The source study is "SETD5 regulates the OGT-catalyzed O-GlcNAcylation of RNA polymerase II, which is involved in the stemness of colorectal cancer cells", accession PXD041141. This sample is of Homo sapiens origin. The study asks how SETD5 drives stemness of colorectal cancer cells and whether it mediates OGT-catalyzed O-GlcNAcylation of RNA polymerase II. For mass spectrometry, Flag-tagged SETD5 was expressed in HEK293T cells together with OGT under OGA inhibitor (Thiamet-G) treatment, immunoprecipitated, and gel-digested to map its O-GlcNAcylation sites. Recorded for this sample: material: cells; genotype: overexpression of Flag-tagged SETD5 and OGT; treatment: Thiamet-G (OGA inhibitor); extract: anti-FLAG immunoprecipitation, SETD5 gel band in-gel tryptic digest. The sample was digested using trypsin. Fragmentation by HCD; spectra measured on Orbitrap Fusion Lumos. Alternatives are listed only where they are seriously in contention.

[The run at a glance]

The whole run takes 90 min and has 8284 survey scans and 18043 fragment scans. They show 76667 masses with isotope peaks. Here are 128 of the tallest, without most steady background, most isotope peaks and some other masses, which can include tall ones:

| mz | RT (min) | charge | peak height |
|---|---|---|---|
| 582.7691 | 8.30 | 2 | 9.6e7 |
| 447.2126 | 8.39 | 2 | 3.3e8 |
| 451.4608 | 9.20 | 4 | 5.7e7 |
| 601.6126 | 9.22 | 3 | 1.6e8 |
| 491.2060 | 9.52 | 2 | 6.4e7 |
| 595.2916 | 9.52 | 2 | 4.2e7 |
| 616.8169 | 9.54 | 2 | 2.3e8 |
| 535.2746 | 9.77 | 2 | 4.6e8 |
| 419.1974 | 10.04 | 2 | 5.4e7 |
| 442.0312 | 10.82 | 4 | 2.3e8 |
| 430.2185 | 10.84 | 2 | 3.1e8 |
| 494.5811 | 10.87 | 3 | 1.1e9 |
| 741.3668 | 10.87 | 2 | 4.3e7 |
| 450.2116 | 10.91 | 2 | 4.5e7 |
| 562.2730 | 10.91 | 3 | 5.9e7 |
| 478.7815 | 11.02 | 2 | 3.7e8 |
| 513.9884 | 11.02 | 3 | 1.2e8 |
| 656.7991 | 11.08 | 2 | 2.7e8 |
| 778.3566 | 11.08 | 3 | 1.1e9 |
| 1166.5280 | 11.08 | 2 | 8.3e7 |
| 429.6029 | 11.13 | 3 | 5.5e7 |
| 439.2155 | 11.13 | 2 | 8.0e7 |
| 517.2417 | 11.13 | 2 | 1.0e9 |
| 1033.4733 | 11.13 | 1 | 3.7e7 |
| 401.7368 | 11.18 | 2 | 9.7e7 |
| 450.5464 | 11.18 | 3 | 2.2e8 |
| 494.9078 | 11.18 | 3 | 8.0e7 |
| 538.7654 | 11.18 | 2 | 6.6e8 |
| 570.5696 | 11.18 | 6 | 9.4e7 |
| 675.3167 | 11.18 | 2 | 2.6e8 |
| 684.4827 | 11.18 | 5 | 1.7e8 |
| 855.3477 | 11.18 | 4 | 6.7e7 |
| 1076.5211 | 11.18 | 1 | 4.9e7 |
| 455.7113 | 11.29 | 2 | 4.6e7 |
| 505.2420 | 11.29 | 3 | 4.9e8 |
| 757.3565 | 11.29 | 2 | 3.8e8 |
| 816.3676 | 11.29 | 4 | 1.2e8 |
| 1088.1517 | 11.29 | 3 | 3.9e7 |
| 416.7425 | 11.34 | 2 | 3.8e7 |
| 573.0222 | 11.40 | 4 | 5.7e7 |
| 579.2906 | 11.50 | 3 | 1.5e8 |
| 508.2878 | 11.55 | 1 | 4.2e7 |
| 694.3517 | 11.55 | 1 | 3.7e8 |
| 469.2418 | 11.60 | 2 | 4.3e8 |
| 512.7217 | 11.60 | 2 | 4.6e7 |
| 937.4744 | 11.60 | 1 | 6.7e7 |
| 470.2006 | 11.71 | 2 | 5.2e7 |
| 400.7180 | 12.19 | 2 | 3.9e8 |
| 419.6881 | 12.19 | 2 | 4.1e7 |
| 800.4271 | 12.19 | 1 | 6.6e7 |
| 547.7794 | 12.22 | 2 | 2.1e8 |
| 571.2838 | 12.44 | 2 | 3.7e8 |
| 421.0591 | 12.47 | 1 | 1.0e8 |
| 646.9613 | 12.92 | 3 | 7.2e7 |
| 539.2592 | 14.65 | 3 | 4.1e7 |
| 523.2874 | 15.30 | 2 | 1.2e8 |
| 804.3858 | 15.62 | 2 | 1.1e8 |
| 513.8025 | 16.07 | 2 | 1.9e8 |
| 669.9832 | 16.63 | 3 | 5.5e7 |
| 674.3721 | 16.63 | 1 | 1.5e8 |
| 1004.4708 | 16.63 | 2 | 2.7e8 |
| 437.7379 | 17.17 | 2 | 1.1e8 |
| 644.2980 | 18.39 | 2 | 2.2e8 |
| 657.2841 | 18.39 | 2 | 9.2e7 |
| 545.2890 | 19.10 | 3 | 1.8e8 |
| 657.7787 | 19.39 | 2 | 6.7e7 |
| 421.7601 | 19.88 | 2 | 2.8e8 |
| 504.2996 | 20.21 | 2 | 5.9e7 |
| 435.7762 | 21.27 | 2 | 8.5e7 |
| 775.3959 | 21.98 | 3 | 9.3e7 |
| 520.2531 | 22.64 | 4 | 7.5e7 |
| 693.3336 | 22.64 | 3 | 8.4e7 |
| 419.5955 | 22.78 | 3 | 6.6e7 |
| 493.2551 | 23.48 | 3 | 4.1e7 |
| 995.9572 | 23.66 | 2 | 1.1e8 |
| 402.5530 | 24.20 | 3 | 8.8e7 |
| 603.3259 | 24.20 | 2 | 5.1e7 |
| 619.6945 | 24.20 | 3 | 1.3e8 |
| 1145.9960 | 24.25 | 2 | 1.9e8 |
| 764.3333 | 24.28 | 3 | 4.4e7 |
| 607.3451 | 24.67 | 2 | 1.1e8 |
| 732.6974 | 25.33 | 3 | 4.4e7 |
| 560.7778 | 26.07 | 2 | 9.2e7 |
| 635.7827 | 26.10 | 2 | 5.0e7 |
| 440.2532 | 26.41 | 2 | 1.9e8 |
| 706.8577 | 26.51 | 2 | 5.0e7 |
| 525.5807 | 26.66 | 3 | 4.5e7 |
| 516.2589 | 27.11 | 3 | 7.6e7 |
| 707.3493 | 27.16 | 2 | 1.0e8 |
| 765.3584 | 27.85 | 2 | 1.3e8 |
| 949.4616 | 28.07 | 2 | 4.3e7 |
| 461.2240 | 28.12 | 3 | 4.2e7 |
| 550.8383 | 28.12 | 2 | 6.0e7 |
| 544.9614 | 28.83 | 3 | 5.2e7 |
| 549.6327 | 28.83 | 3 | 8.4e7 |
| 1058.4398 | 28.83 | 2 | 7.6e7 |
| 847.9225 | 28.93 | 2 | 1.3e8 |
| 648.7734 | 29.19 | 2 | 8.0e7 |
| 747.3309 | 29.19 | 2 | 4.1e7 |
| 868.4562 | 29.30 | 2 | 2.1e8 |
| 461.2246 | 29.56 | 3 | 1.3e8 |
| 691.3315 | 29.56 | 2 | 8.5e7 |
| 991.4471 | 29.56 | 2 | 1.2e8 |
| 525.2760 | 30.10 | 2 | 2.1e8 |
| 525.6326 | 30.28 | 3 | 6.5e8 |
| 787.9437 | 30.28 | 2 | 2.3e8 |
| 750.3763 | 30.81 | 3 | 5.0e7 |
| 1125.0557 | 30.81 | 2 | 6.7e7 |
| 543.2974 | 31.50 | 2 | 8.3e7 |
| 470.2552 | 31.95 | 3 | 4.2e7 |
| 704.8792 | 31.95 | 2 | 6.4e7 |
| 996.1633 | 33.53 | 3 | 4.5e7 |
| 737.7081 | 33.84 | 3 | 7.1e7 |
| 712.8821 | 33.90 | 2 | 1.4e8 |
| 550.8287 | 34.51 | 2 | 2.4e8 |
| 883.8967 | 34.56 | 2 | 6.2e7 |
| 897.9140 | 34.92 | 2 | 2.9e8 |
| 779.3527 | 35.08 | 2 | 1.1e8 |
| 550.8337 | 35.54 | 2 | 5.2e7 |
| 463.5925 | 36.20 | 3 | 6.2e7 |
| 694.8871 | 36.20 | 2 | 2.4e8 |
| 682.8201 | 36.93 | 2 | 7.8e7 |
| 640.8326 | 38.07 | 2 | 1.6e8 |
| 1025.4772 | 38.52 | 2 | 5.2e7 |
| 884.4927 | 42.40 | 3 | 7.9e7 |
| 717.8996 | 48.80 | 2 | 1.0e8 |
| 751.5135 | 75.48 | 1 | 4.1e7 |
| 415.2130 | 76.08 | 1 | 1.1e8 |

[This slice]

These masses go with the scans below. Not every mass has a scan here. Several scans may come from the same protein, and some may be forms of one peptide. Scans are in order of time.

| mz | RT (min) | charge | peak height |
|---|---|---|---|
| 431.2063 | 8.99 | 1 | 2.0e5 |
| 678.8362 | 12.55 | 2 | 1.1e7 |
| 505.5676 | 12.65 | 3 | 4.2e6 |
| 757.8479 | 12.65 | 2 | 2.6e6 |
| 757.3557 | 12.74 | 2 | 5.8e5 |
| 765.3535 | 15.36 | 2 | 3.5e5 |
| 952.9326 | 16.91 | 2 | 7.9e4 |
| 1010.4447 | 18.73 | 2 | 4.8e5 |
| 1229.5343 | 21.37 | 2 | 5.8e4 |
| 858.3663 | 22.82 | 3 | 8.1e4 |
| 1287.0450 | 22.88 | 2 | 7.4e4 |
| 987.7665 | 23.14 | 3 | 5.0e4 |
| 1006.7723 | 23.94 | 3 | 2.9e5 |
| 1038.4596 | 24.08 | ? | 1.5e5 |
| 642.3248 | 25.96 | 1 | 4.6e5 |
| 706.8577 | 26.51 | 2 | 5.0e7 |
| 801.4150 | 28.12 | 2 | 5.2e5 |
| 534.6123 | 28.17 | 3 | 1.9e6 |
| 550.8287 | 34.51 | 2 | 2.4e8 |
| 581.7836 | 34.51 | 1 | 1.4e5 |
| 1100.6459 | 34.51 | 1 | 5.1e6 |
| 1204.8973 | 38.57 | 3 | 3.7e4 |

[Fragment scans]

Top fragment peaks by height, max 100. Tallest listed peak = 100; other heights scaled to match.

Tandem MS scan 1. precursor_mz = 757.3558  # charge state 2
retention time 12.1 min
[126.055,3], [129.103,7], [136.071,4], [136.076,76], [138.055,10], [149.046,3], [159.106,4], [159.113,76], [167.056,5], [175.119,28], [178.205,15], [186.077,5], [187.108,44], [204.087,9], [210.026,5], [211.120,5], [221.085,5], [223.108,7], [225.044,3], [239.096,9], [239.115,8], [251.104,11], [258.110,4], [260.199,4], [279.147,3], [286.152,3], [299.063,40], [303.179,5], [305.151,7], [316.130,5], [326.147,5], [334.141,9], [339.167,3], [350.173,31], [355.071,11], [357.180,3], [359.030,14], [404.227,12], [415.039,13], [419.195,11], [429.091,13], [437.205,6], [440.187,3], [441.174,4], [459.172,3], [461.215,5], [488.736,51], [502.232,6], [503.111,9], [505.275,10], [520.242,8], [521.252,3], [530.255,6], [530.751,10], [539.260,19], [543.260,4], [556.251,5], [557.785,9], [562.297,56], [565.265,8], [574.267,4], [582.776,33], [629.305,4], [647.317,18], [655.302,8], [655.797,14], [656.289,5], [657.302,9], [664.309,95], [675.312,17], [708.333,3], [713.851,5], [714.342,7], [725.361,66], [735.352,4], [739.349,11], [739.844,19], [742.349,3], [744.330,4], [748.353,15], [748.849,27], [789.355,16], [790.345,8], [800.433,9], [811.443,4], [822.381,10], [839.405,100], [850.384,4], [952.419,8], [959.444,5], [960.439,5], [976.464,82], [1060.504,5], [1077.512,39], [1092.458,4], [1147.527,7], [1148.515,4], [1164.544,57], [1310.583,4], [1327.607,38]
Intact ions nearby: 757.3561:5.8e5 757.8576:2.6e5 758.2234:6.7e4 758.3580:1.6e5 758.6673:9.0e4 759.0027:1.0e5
Best candidate: SVYSTHNYGTTQR, near certain
Peak labels: 175.119 (y1) | 303.179 (y2) | 404.227 (y3) | 505.275 (y4) | 562.297 (y5) | 725.361 (y6) | 839.405 (y7) | 976.464 (y8) | 488.736 (y8²⁺) | 1077.512 (y9) | 539.260 (y9²⁺) | 1164.544 (y10) | 582.776 (y10²⁺) | 1327.607 (y11) | 664.309 (y11²⁺) | 187.108 (b2) | 350.173 (b3) | 437.205 (b4) | 675.312 (b6) | 789.355 (b7) | 952.419 (b8) | 286.152 (y2-NH3) | 708.333 (y6-NH3) | 822.381 (y7-NH3) | 959.444 (y8-NH3) | 530.255 (y9-H2O²⁺) | 530.751 (y9-NH3²⁺) | 1147.527 (y10-NH3) | 574.267 (y10-NH3²⁺) | 1310.583 (y11-NH3) | 655.302 (y11-H2O²⁺) | 655.797 (y11-NH3²⁺) | 419.195 (b4-H2O) | 520.242 (b5-H2O) | 657.302 (b6-H2O) | 159.113 (a2) | 647.317 (a6) | 748.353 (parent-H2O²⁺) | 748.849 (parent-NH3²⁺) | 211.120 (int TH-CO) | 223.108 (int YS-CO) | 239.115 (int TH) | 251.104 (int YS) | 326.147 (int STH) | 440.187 (int STHN) | 136.076 (imm(Y)) | 960.439 (y8-NH3 iso1)

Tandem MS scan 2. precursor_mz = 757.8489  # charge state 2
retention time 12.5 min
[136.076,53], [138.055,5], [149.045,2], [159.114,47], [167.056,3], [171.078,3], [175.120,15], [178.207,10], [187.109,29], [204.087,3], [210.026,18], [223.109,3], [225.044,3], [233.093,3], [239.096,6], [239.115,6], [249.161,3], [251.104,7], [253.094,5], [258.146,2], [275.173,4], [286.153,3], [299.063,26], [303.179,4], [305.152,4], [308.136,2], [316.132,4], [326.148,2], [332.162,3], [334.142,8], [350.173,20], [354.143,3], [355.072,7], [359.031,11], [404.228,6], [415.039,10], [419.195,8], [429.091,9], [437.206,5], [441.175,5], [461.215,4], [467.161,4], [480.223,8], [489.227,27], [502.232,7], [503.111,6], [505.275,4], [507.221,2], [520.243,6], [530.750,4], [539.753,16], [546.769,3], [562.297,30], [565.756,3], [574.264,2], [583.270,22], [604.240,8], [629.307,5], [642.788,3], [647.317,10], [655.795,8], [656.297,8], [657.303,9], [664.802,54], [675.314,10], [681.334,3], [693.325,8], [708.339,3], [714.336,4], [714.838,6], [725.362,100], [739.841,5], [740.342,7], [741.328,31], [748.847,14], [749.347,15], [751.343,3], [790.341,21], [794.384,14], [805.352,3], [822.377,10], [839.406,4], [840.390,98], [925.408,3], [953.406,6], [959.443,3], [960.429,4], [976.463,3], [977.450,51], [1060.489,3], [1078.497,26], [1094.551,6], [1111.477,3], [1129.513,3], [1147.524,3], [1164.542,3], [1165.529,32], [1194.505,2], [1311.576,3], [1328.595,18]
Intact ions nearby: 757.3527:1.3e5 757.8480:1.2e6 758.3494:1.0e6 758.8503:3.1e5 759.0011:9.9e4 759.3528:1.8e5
Relative to scan 1, the neutral mass is about 0.99 Da heavier. Shared peaks include that scan's b4, b6, y1, y2, y3, y4, y5 and y6. Moved by the same mass, divided by the ion's charge: that scan's b7 to 790.341, b8 to 953.406, y7 to 840.390, y8 to 977.450, y8²⁺ to 489.227.
Best candidate: SVYSTHN[+0.9840]YGTTQR, near certain
Peak labels: 175.120 (y1) | 303.179 (y2) | 404.228 (y3) | 505.275 (y4) | 562.297 (y5) | 725.362 (y6) | 840.390 (y7) | 977.450 (y8) | 489.227 (y8²⁺) | 1078.497 (y9) | 539.753 (y9²⁺) | 1165.529 (y10) | 583.270 (y10²⁺) | 1328.595 (y11) | 664.802 (y11²⁺) | 714.336 (y12²⁺) | 187.109 (b2) | 350.173 (b3) | 437.206 (b4) | 675.314 (b6) | 790.341 (b7) | 953.406 (b8) | 1111.477 (b10) | 286.153 (y2-NH3) | 708.339 (y6-NH3) | 822.377 (y7-H2O) | 959.443 (y8-H2O) | 960.429 (y8-NH3) | 480.223 (y8-H2O²⁺) | 1060.489 (y9-H2O) | 530.750 (y9-H2O²⁺) | 1147.524 (y10-H2O) | 574.264 (y10-H2O²⁺) | 1311.576 (y11-NH3) | 655.795 (y11-H2O²⁺) | 332.162 (b3-H2O) | 419.195 (b4-H2O) | 520.243 (b5-H2O) | 657.303 (b6-H2O) | 1194.505 (b11-H2O) | 159.114 (a2) | 647.317 (a6) | 925.408 (a8) | 748.847 (parent-H2O²⁺) | 223.109 (int YS-CO) | 233.093 (int YS-H2O) | 239.115 (int TH) | 251.104 (int YS) | 253.094 (int HN[+0.9840]) | 308.136 (int STH-H2O) | 326.148 (int STH) | 354.143 (int THN[+0.9840]) | 441.175 (int STHN[+0.9840]) | 136.076 (imm(Y)) | 656.297 (y11-H2O²⁺ iso1) | 714.838 (y12²⁺ iso1) | 749.347 (parent-H2O²⁺ iso1)

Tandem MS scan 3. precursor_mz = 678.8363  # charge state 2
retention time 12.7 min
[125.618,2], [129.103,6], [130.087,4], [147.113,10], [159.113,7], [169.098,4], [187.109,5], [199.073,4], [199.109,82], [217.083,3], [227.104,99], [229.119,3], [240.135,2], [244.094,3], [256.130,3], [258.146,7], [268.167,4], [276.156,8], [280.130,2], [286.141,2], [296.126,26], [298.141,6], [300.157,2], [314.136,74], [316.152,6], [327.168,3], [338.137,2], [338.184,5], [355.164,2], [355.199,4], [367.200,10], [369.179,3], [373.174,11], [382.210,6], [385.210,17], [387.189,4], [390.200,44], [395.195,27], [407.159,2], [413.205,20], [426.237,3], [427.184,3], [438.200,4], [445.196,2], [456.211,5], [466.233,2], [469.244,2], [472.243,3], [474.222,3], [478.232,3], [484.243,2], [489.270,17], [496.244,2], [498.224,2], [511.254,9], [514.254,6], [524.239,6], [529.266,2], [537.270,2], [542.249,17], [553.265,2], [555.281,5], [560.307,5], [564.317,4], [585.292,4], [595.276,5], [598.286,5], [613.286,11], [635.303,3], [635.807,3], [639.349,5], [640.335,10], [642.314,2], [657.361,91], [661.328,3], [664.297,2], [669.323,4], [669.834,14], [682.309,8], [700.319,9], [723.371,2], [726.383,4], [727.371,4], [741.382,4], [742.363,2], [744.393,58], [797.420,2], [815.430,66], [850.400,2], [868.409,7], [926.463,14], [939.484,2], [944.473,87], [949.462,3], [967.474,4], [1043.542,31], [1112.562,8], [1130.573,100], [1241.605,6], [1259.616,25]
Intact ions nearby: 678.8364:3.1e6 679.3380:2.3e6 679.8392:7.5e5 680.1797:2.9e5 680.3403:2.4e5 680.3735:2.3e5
Best candidate: PESVEASPAVNEK, near certain
Peak labels: 147.113 (y1) | 276.156 (y2) | 390.200 (y3) | 489.270 (y4) | 560.307 (y5) | 657.361 (y6) | 744.393 (y7) | 815.430 (y8) | 944.473 (y9) | 1043.542 (y10) | 1130.573 (y11) | 1259.616 (y12) | 227.104 (b2) | 314.136 (b3) | 413.205 (b4) | 542.249 (b5) | 613.286 (b6) | 700.319 (b7) | 868.409 (b9) | 967.474 (b10) | 129.103 (y1-H2O) | 130.087 (y1-NH3) | 258.146 (y2-H2O) | 373.174 (y3-NH3) | 472.243 (y4-NH3) | 639.349 (y6-H2O) | 640.335 (y6-NH3) | 726.383 (y7-H2O) | 727.371 (y7-NH3) | 797.420 (y8-H2O) | 926.463 (y9-H2O) | 1112.562 (y11-H2O) | 1241.605 (y12-H2O) | 296.126 (b3-H2O) | 395.195 (b4-H2O) | 524.239 (b5-H2O) | 595.276 (b6-H2O) | 682.309 (b7-H2O) | 850.400 (b9-H2O) | 949.462 (b10-H2O) | 199.109 (a2) | 286.141 (a3) | 385.210 (a4) | 514.254 (a5) | 585.292 (a6) | 939.484 (a10) | 669.834 (parent-H2O²⁺) | 159.113 (int SV-CO) | 169.098 (int PA) | 187.109 (int SV) | 199.073 (int ES-H2O) | 217.083 (int ES) | 229.119 (int VE) | 244.094 (int NE) | 256.130 (int ASP) | 268.167 (int PAV) | 298.141 (int ESV-H2O) | 300.157 (int VEA) | 316.152 (int ESV) | 327.168 (int ASPA) | 355.199 (int SPAV) | 382.210 (int PAVN) | 387.189 (int SVEA) | 445.196 (int ESVE) | 511.254 (int PAVNE)

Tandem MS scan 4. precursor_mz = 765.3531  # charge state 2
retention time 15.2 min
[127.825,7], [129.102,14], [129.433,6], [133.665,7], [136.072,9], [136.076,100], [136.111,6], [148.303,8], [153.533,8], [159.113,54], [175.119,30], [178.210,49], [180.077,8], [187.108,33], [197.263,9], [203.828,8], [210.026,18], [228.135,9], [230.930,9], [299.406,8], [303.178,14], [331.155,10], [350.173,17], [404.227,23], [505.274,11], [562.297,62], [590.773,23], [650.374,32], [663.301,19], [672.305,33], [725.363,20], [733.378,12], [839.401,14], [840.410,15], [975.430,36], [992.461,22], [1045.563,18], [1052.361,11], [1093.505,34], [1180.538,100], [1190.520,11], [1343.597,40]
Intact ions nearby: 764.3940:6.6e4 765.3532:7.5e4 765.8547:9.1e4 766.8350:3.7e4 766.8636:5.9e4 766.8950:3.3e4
Relative to scan 1, this peptide measures about 15.99 Da heavier. Shared peaks include scan 1's b3, y1, y2, y3, y4, y5, y6 and y7. Moved by the same mass, divided by the ion's charge: that scan's y8 to 992.461, y9 to 1093.505, y10 to 1180.538, y10²⁺ to 590.773, y11 to 1343.597.
Best candidate: SVYSTH[+15.9949]NYGTTQR, very likely
Peak labels: 175.119 (y1) | 303.178 (y2) | 404.227 (y3) | 505.274 (y4) | 562.297 (y5) | 725.363 (y6) | 839.401 (y7) | 992.461 (y8) | 1093.505 (y9) | 1180.538 (y10) | 590.773 (y10²⁺) | 1343.597 (y11) | 672.305 (y11²⁺) | 187.108 (b2) | 350.173 (b3) | 975.430 (y8-NH3) | 663.301 (y11-H2O²⁺) | 159.113 (a2) | 136.076 (imm(Y)) | 840.410 (y7 iso1)

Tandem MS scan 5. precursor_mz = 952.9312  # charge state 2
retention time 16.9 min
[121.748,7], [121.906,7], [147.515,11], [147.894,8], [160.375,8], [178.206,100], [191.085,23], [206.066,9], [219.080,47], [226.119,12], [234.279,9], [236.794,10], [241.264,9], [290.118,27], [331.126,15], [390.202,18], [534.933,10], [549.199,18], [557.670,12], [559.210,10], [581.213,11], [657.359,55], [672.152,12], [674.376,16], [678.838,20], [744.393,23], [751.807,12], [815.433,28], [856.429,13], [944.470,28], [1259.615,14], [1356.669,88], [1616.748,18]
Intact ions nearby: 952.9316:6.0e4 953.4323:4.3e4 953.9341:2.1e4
Against scan 3, this peptide measures about 548.19 Da heavier. Recurring here: that scan's y3, y6, y7, y8, y9 and y12.
Best candidate: M[+15.9949]AAGSDPESVEASPAVNEK, near certain
Peak labels: 390.202 (y3) | 657.359 (y6) | 744.393 (y7) | 815.433 (y8) | 944.470 (y9) | 1259.615 (y12) | 1356.669 (y13) | 678.838 (y13²⁺) | 219.080 (b2) | 290.118 (b3) | 549.199 (b6) | 226.119 (b3-CH4SO) | 191.085 (a2) | 331.126 (int AGSD)

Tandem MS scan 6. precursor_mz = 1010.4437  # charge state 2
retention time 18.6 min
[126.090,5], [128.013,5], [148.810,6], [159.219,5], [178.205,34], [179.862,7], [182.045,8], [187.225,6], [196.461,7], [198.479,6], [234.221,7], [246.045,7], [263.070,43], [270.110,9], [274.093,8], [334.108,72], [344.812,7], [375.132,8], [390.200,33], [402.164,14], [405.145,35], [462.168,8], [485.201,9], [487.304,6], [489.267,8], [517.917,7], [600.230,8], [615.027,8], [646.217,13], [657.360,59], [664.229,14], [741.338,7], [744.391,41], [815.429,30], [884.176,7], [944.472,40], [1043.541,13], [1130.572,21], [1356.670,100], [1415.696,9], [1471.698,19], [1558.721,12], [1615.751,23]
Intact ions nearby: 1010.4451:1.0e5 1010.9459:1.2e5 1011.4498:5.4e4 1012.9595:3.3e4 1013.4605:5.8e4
Relative to scan 5, this peptide measures about 115.03 Da heavier. The peaks in common include that scan's y3, y6, y7, y8, y9 and y13. Shifted by that mass: scan 5's b2 to 334.108 (b3 here), b3 to 405.145 (b4 here), b6 to 664.229 (b7 here).
Best candidate: DM[+15.9949]AAGSDPESVEASPAVNEK, near certain
Peak labels: 390.200 (y3) | 489.267 (y4) | 657.360 (y6) | 744.391 (y7) | 815.429 (y8) | 944.472 (y9) | 1043.541 (y10) | 1130.572 (y11) | 1356.670 (y13) | 1471.698 (y14) | 1558.721 (y15) | 1615.751 (y16) | 263.070 (b2) | 334.108 (b3) | 405.145 (b4) | 462.168 (b5) | 664.229 (b7) | 270.110 (b3-CH4SO) | 485.201 (b6-CH4SO) | 600.230 (b7-CH4SO) | 646.217 (b7-H2O)

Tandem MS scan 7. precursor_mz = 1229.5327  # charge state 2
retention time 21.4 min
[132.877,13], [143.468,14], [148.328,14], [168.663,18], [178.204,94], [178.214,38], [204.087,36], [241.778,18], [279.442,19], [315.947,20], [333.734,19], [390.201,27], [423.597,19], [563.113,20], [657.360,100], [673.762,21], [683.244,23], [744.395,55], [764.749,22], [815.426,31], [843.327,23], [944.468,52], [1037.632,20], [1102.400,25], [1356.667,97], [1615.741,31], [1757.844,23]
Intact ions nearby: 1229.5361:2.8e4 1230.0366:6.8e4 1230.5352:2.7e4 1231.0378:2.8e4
Compared with scan 6, this peptide measures about 438.18 Da heavier. Recurring here: that scan's y3, y6, y7, y8, y9, y13 and y16. Shifted by that mass: scan 6's b4 to 843.327 (b8 here), b7 to 1102.400 (b11 here).
Best candidate: TSYSDM[+15.9949]AAGSDPESVEASPAVNEK, very likely
Peak labels: 390.201 (y3) | 657.360 (y6) | 744.395 (y7) | 815.426 (y8) | 944.468 (y9) | 1356.667 (y13) | 1615.741 (y16) | 1757.844 (y18) | 843.327 (b8) | 1102.400 (b11) | 683.244 (b6-H2O)

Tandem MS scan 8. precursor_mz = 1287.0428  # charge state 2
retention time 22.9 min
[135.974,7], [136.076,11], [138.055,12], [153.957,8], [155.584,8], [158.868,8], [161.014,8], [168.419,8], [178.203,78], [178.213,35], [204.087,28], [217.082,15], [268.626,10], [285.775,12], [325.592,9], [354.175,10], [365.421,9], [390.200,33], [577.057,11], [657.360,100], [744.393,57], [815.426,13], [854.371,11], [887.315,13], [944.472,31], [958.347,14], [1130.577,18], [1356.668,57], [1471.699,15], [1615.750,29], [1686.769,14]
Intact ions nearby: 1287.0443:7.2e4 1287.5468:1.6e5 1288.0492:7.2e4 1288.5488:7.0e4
Compared with scan 7, this peptide measures about 115.02 Da heavier. Recurring here: that scan's y3, y6, y7, y8, y9, y13 and y16. Shifted by that mass: scan 7's b8 to 958.347 (b9 here).
Best candidate: DTSYSDM[+15.9949]AAGSDPESVEASPAVNEK, very likely
Peak labels: 390.200 (y3) | 657.360 (y6) | 744.393 (y7) | 815.426 (y8) | 944.472 (y9) | 1130.577 (y11) | 1356.668 (y13) | 1471.699 (y14) | 1615.750 (y16) | 1686.769 (y17) | 217.082 (b2) | 887.315 (b8) | 958.347 (b9) | 136.076 (imm(Y))

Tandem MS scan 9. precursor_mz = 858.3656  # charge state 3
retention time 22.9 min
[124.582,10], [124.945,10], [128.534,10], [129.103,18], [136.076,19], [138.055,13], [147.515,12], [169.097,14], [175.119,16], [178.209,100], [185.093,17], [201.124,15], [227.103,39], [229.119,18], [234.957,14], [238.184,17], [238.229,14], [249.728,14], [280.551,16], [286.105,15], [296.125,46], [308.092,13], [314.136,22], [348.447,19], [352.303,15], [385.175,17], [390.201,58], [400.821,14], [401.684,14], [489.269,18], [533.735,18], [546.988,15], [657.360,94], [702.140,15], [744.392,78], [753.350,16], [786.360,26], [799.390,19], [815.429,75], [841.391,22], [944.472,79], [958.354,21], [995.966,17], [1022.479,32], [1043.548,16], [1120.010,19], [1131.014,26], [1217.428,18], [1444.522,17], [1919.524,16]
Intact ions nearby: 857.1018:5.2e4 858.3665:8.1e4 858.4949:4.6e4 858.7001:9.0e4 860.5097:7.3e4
The same neutral mass as scan 8, at another charge and at about the same time. The peaks in common include scan 8's b9, y3, y6, y7, y8 and y9.
Best candidate: DTSYSDM[+15.9949]AAGSDPESVEASPAVNEK, very likely
Peak labels: 390.201 (y3) | 489.269 (y4) | 657.360 (y6) | 744.392 (y7) | 815.429 (y8) | 944.472 (y9) | 1043.548 (y10) | 958.354 (b9) | 1217.428 (b12) | 129.103 (y1-H2O) | 286.105 (b3-H2O) | 296.125 (int PES-H2O) | 314.136 (int PES) | 385.175 (int EASP) | 136.076 (imm(Y))

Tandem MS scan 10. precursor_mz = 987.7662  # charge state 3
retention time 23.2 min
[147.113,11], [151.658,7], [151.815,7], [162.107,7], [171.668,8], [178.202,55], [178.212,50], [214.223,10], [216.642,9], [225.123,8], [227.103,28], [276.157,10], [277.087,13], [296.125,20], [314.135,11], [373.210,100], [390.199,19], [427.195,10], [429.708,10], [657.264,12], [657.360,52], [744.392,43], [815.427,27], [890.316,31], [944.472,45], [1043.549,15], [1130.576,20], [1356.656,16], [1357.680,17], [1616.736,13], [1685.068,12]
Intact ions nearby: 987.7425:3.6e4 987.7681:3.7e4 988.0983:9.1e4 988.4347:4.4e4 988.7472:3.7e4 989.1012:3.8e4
Compared with scan 9, the neutral mass is about 388.20 Da heavier. The peaks in common include that scan's y3, y6, y7, y8, y9 and y10.
Best candidate: VTTSDTSYSDM[+15.9949]AAGSDPESVEASPAVNEK, very likely
Peak labels: 147.113 (y1) | 276.157 (y2) | 390.199 (y3) | 657.360 (y6) | 744.392 (y7) | 815.427 (y8) | 944.472 (y9) | 1043.549 (y10) | 1130.576 (y11) | 1356.656 (y13) | 296.125 (int PES-H2O) | 314.135 (int PES)

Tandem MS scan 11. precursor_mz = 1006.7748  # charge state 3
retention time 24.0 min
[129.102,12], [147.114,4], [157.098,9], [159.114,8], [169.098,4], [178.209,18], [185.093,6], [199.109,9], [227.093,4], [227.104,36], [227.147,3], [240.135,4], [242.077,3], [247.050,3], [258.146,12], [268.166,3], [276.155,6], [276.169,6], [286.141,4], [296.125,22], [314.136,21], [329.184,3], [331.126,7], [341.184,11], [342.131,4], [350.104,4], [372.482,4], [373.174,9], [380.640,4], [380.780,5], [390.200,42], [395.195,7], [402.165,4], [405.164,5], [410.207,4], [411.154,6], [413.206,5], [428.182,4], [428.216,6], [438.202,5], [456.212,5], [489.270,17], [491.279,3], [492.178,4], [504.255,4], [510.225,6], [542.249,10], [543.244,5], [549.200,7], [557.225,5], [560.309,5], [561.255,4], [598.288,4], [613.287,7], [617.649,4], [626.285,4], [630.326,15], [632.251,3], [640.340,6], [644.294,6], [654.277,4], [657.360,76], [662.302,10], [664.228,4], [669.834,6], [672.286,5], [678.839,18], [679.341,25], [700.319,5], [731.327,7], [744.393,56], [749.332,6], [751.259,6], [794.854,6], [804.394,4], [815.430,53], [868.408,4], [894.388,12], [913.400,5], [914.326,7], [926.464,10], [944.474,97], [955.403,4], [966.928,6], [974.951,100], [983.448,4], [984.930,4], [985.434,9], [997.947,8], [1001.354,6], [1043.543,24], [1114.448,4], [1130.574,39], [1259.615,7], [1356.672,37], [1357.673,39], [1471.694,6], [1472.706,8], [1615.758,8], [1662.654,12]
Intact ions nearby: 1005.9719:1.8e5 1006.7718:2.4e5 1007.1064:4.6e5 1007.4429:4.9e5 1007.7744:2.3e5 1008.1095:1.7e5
Compared with scan 10, the neutral mass is about 57.03 Da heavier. Recurring here: scan 10's y3, y6, y7, y8, y9, y10, y11 and y13.
Best candidate: GVTTSDTSYSDM[+15.9949]AAGSDPESVEASPAVNEK, near certain
Peak labels: 147.114 (y1) | 276.155 (y2) | 390.200 (y3) | 489.270 (y4) | 560.309 (y5) | 657.360 (y6) | 329.184 (y6²⁺) | 744.393 (y7) | 815.430 (y8) | 944.474 (y9) | 1043.543 (y10) | 1130.574 (y11) | 1259.615 (y12) | 1356.672 (y13) | 678.839 (y13²⁺) | 1471.694 (y14) | 1615.758 (y16) | 157.098 (b2) | 258.146 (b3) | 561.255 (b6) | 662.302 (b7) | 749.332 (b8) | 1662.654 (b17) | 373.174 (y3-NH3) | 926.464 (y9-H2O) | 669.834 (y13-H2O²⁺) | 240.135 (b3-H2O) | 341.184 (b4-H2O) | 428.216 (b5-H2O) | 543.244 (b6-H2O) | 644.294 (b7-H2O) | 731.327 (b8-H2O) | 894.388 (b9-H2O) | 129.102 (a2) | 169.098 (int PA) | 185.093 (int SP) | 199.109 (int PE-CO) | 227.104 (int PE) | 268.166 (int PAV) | 296.125 (int PES-H2O) | 314.136 (int PES) | 331.126 (int AGSD) | 342.131 (int DPE) | 350.104 (int SDM[+15.9949]) | 405.164 (int TTSD) | 413.206 (int PESV) | 542.249 (int PESVE) | 613.287 (int PESVEA) | 679.341 (y13²⁺ iso1) | 1357.673 (y13 iso1) | 1472.706 (y14 iso1)

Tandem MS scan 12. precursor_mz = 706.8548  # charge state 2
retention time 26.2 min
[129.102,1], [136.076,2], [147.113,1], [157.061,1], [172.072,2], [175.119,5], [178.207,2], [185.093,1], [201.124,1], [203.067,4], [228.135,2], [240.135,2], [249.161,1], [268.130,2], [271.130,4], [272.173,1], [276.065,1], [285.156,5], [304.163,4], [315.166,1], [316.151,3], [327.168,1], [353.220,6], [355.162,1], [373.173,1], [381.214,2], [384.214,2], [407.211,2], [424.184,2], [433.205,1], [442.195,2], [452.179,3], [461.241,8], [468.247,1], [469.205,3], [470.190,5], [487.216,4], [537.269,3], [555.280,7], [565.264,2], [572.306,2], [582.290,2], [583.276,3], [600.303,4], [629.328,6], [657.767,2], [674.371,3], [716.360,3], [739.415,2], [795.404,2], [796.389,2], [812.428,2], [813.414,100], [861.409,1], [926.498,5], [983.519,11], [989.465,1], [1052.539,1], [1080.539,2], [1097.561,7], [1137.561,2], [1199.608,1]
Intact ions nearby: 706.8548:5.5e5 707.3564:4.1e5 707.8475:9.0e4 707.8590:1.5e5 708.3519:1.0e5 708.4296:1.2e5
Best candidate: SDLNGLPSPVEER, near certain
Peak labels: 175.119 (y1) | 304.163 (y2) | 433.205 (y3) | 629.328 (y5) | 716.360 (y6) | 813.414 (y7) | 407.211 (y7²⁺) | 926.498 (y8) | 983.519 (y9) | 1097.561 (y10) | 203.067 (b2) | 316.151 (b3) | 487.216 (b5) | 600.303 (b6) | 795.404 (y7-H2O) | 796.389 (y7-NH3) | 1080.539 (y10-NH3) | 469.205 (b5-H2O) | 470.190 (b5-NH3) | 582.290 (b6-H2O) | 583.276 (b6-NH3) | 572.306 (a6) | 172.072 (int NG) | 185.093 (int PS) | 228.135 (int LN) | 285.156 (int LNG) | 381.214 (int PSPV)

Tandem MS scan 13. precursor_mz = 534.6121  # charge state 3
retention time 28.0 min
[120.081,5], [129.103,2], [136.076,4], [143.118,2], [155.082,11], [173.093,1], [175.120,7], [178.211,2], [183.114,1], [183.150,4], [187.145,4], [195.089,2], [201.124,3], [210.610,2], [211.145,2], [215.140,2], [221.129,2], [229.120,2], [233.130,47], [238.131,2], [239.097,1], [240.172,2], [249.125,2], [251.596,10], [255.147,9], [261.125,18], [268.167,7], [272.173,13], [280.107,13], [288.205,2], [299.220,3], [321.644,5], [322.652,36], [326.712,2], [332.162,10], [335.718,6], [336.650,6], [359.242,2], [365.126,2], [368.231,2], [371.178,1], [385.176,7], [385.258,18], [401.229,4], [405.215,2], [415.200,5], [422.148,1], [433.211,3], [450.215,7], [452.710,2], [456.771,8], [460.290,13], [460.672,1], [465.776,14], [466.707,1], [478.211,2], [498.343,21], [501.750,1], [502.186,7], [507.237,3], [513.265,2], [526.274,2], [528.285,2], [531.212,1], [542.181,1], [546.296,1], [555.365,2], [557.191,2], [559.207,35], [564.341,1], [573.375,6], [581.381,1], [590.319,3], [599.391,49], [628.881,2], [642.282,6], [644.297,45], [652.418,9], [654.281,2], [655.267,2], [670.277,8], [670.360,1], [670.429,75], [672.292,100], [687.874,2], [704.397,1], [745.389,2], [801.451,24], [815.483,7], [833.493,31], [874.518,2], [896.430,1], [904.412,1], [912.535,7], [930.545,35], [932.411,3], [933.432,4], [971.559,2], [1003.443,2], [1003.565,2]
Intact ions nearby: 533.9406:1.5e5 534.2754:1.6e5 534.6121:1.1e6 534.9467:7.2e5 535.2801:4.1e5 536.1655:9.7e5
Best candidate: HGC[+47.9847]RGLPYATIIPR, very likely
Peak labels: 175.120 (y1) | 272.173 (y2) | 385.258 (y3) | 498.343 (y4) | 599.391 (y5) | 670.429 (y6) | 335.718 (y6²⁺) | 833.493 (y7) | 930.545 (y8) | 465.776 (y8²⁺) | 628.881 (y11²⁺) | 195.089 (b2) | 502.186 (b4) | 251.596 (b4²⁺) | 559.207 (b5) | 280.107 (b5²⁺) | 672.292 (b6) | 336.650 (b6²⁺) | 385.176 (b7²⁺) | 932.411 (b8) | 466.707 (b8²⁺) | 1003.443 (b9) | 255.147 (y2-NH3) | 368.231 (y3-NH3) | 581.381 (y5-H2O) | 652.418 (y6-H2O) | 326.712 (y6-H2O²⁺) | 815.483 (y7-H2O) | 912.535 (y8-H2O) | 456.771 (y8-H2O²⁺) | 542.181 (b5-NH3) | 654.281 (b6-H2O) | 655.267 (b6-NH3) | 531.212 (a5) | 644.297 (a6) | 904.412 (a8) | 155.082 (int AT-H2O) | 173.093 (int AT) | 183.150 (int LP-CO) | 187.145 (int TI-CO) | 211.145 (int LP) | 215.140 (int TI) | 233.130 (int PY-CO) | 261.125 (int PY) | 268.167 (int GLP) | 332.162 (int PYA) | 365.126 (int GC[+47.9847]R) | 422.148 (int GC[+47.9847]RG) | 433.211 (int PYAT) | 478.211 (int C[+47.9847]RGL) | 546.296 (int PYATI) | 136.076 (imm(Y))

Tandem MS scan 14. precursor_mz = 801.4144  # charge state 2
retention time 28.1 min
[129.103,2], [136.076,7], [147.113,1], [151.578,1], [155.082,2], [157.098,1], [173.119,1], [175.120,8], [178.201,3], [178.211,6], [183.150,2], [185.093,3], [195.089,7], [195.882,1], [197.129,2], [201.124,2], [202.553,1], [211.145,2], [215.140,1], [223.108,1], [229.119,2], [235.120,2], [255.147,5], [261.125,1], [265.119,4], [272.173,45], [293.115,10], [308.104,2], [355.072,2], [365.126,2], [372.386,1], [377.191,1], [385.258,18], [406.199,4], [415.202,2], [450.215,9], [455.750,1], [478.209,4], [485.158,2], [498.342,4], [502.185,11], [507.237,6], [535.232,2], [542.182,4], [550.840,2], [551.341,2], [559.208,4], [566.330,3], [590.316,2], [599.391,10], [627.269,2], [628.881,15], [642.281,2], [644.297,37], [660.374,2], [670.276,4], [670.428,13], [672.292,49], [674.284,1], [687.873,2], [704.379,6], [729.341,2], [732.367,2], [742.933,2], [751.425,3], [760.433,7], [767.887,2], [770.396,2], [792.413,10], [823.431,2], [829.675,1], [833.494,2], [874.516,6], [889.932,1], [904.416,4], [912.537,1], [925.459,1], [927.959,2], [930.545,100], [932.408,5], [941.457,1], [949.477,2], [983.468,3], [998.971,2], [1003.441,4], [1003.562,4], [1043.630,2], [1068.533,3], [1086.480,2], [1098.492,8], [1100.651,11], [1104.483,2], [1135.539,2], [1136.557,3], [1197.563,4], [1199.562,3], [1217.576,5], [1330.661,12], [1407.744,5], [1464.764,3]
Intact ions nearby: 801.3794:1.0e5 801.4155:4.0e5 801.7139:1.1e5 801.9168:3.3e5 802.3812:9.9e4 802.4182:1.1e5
Same neutral mass as scan 13, at another charge and at about the same time. Shared peaks include that scan's y2, y3, y4, y5, y6, y7, y8 and y11²⁺.
Best candidate: HGC[+47.9847]RGLPYATIIPR, very likely
Peak labels: 175.120 (y1) | 272.173 (y2) | 385.258 (y3) | 498.342 (y4) | 599.391 (y5) | 670.428 (y6) | 833.494 (y7) | 930.545 (y8) | 1043.630 (y9) | 1100.651 (y10) | 628.881 (y11²⁺) | 1407.744 (y12) | 704.379 (y12²⁺) | 1464.764 (y13) | 195.089 (b2) | 502.185 (b4) | 559.208 (b5) | 672.292 (b6) | 932.408 (b8) | 1003.441 (b9) | 1217.576 (b11) | 1330.661 (b12) | 255.147 (y2-NH3) | 912.537 (y8-H2O) | 485.158 (b4-NH3) | 542.182 (b5-NH3) | 1086.480 (b10-H2O) | 1199.562 (b11-H2O) | 644.297 (a6) | 904.416 (a8) | 792.413 (parent-H2O²⁺) | 183.150 (int LP-CO) | 197.129 (int TI-H2O) | 211.145 (int LP) | 215.140 (int TI) | 261.125 (int PY) | 308.104 (int C[+47.9847]R) | 365.126 (int GC[+47.9847]R) | 478.209 (int C[+47.9847]RGL) | 136.076 (imm(Y))

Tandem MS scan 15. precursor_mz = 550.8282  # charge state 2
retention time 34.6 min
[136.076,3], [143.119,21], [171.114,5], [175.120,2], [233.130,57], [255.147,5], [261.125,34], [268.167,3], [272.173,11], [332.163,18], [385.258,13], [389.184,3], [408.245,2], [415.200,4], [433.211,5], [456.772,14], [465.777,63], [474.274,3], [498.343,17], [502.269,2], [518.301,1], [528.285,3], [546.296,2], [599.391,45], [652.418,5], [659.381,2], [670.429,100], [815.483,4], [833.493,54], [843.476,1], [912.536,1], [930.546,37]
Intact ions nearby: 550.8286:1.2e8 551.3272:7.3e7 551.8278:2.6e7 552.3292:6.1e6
Relative to scan 14, this peptide measures about 501.17 Da lighter. Recurring here: that scan's y1, y2, y3, y4, y5, y6, y7 and y8. Shifted by that mass: scan 14's b6 to 171.114 (b2 here), b9 to 502.269 (b5 here).
Best candidate: GLPYATIIPR, near certain
Peak labels: 175.120 (y1) | 272.173 (y2) | 385.258 (y3) | 498.343 (y4) | 599.391 (y5) | 670.429 (y6) | 833.493 (y7) | 930.546 (y8) | 465.777 (y8²⁺) | 171.114 (b2) | 268.167 (b3) | 502.269 (b5) | 255.147 (y2-NH3) | 652.418 (y6-H2O) | 815.483 (y7-H2O) | 408.245 (y7-H2O²⁺) | 912.536 (y8-H2O) | 456.772 (y8-H2O²⁺) | 143.119 (a2) | 474.274 (a5) | 233.130 (int PY-CO) | 261.125 (int PY) | 332.163 (int PYA) | 433.211 (int PYAT) | 546.296 (int PYATI) | 659.381 (int PYATII) | 136.076 (imm(Y))

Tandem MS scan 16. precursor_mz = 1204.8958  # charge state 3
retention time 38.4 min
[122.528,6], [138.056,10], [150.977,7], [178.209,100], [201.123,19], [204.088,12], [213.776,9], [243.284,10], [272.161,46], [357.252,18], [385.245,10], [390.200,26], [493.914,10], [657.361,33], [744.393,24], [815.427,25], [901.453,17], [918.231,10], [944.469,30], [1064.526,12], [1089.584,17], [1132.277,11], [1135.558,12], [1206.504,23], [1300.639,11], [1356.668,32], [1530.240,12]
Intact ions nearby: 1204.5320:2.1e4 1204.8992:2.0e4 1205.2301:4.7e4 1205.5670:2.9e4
Relative to scan 11, the neutral mass is about 594.36 Da heavier. Recurring here: that scan's y3, y6, y7, y8, y9 and y13.
Best candidate: SIAIPLGVTTSDTSYSDM[+15.9949]AAGSDPESVEASPAVNEK, very likely
Peak labels: 390.200 (y3) | 657.361 (y6) | 744.393 (y7) | 815.427 (y8) | 944.469 (y9) | 1356.668 (y13) | 201.123 (b2) | 272.161 (b3) | 385.245 (b4) | 357.252 (a4)

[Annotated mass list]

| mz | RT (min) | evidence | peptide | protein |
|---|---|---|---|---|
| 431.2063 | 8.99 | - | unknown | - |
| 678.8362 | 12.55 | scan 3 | PESVEASPAVNEK | SETD5 |
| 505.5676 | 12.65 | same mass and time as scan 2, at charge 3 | SVYSTHN[+0.9840]YGTTQR | SETD5 |
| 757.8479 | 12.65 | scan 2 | SVYSTHN[+0.9840]YGTTQR | SETD5 |
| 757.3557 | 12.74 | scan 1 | SVYSTHNYGTTQR | SETD5 |
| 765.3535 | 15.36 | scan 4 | SVYSTH[+15.9949]NYGTTQR | SETD5 |
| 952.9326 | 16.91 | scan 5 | M[+15.9949]AAGSDPESVEASPAVNEK | SETD5 |
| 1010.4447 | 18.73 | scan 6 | DM[+15.9949]AAGSDPESVEASPAVNEK | SETD5 |
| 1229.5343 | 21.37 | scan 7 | TSYSDM[+15.9949]AAGSDPESVEASPAVNEK | SETD5 |
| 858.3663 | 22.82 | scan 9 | DTSYSDM[+15.9949]AAGSDPESVEASPAVNEK | SETD5 |
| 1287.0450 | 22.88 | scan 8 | DTSYSDM[+15.9949]AAGSDPESVEASPAVNEK | SETD5 |
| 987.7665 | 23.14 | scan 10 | VTTSDTSYSDM[+15.9949]AAGSDPESVEASPAVNEK | SETD5 |
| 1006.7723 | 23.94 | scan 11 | GVTTSDTSYSDM[+15.9949]AAGSDPESVEASPAVNEK | SETD5 |
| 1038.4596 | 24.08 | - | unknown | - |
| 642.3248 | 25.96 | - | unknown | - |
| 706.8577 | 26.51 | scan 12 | SDLNGLPSPVEER | SETD5 |
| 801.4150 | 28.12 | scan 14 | HGC[+47.9847]RGLPYATIIPR | SETD5 |
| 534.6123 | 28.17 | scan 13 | HGC[+47.9847]RGLPYATIIPR | SETD5 |
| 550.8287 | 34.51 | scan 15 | GLPYATIIPR | SETD5 |
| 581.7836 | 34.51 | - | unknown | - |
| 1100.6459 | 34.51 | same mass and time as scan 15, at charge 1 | GLPYATIIPR | SETD5 |
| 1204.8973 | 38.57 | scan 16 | SIAIPLGVTTSDTSYSDM[+15.9949]AAGSDPESVEASPAVNEK | SETD5 |

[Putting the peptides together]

- Scans 1, 2, 3, 4, 5, 6, 7, 8, 9, 10, 11, 12, 13, 14, 15 and 16: 12 peptides of Histone-lysine N-methyltransferase SETD5 (SETD5, Q9C0A6). These scans cover residues 2-77 of its 1442 residues.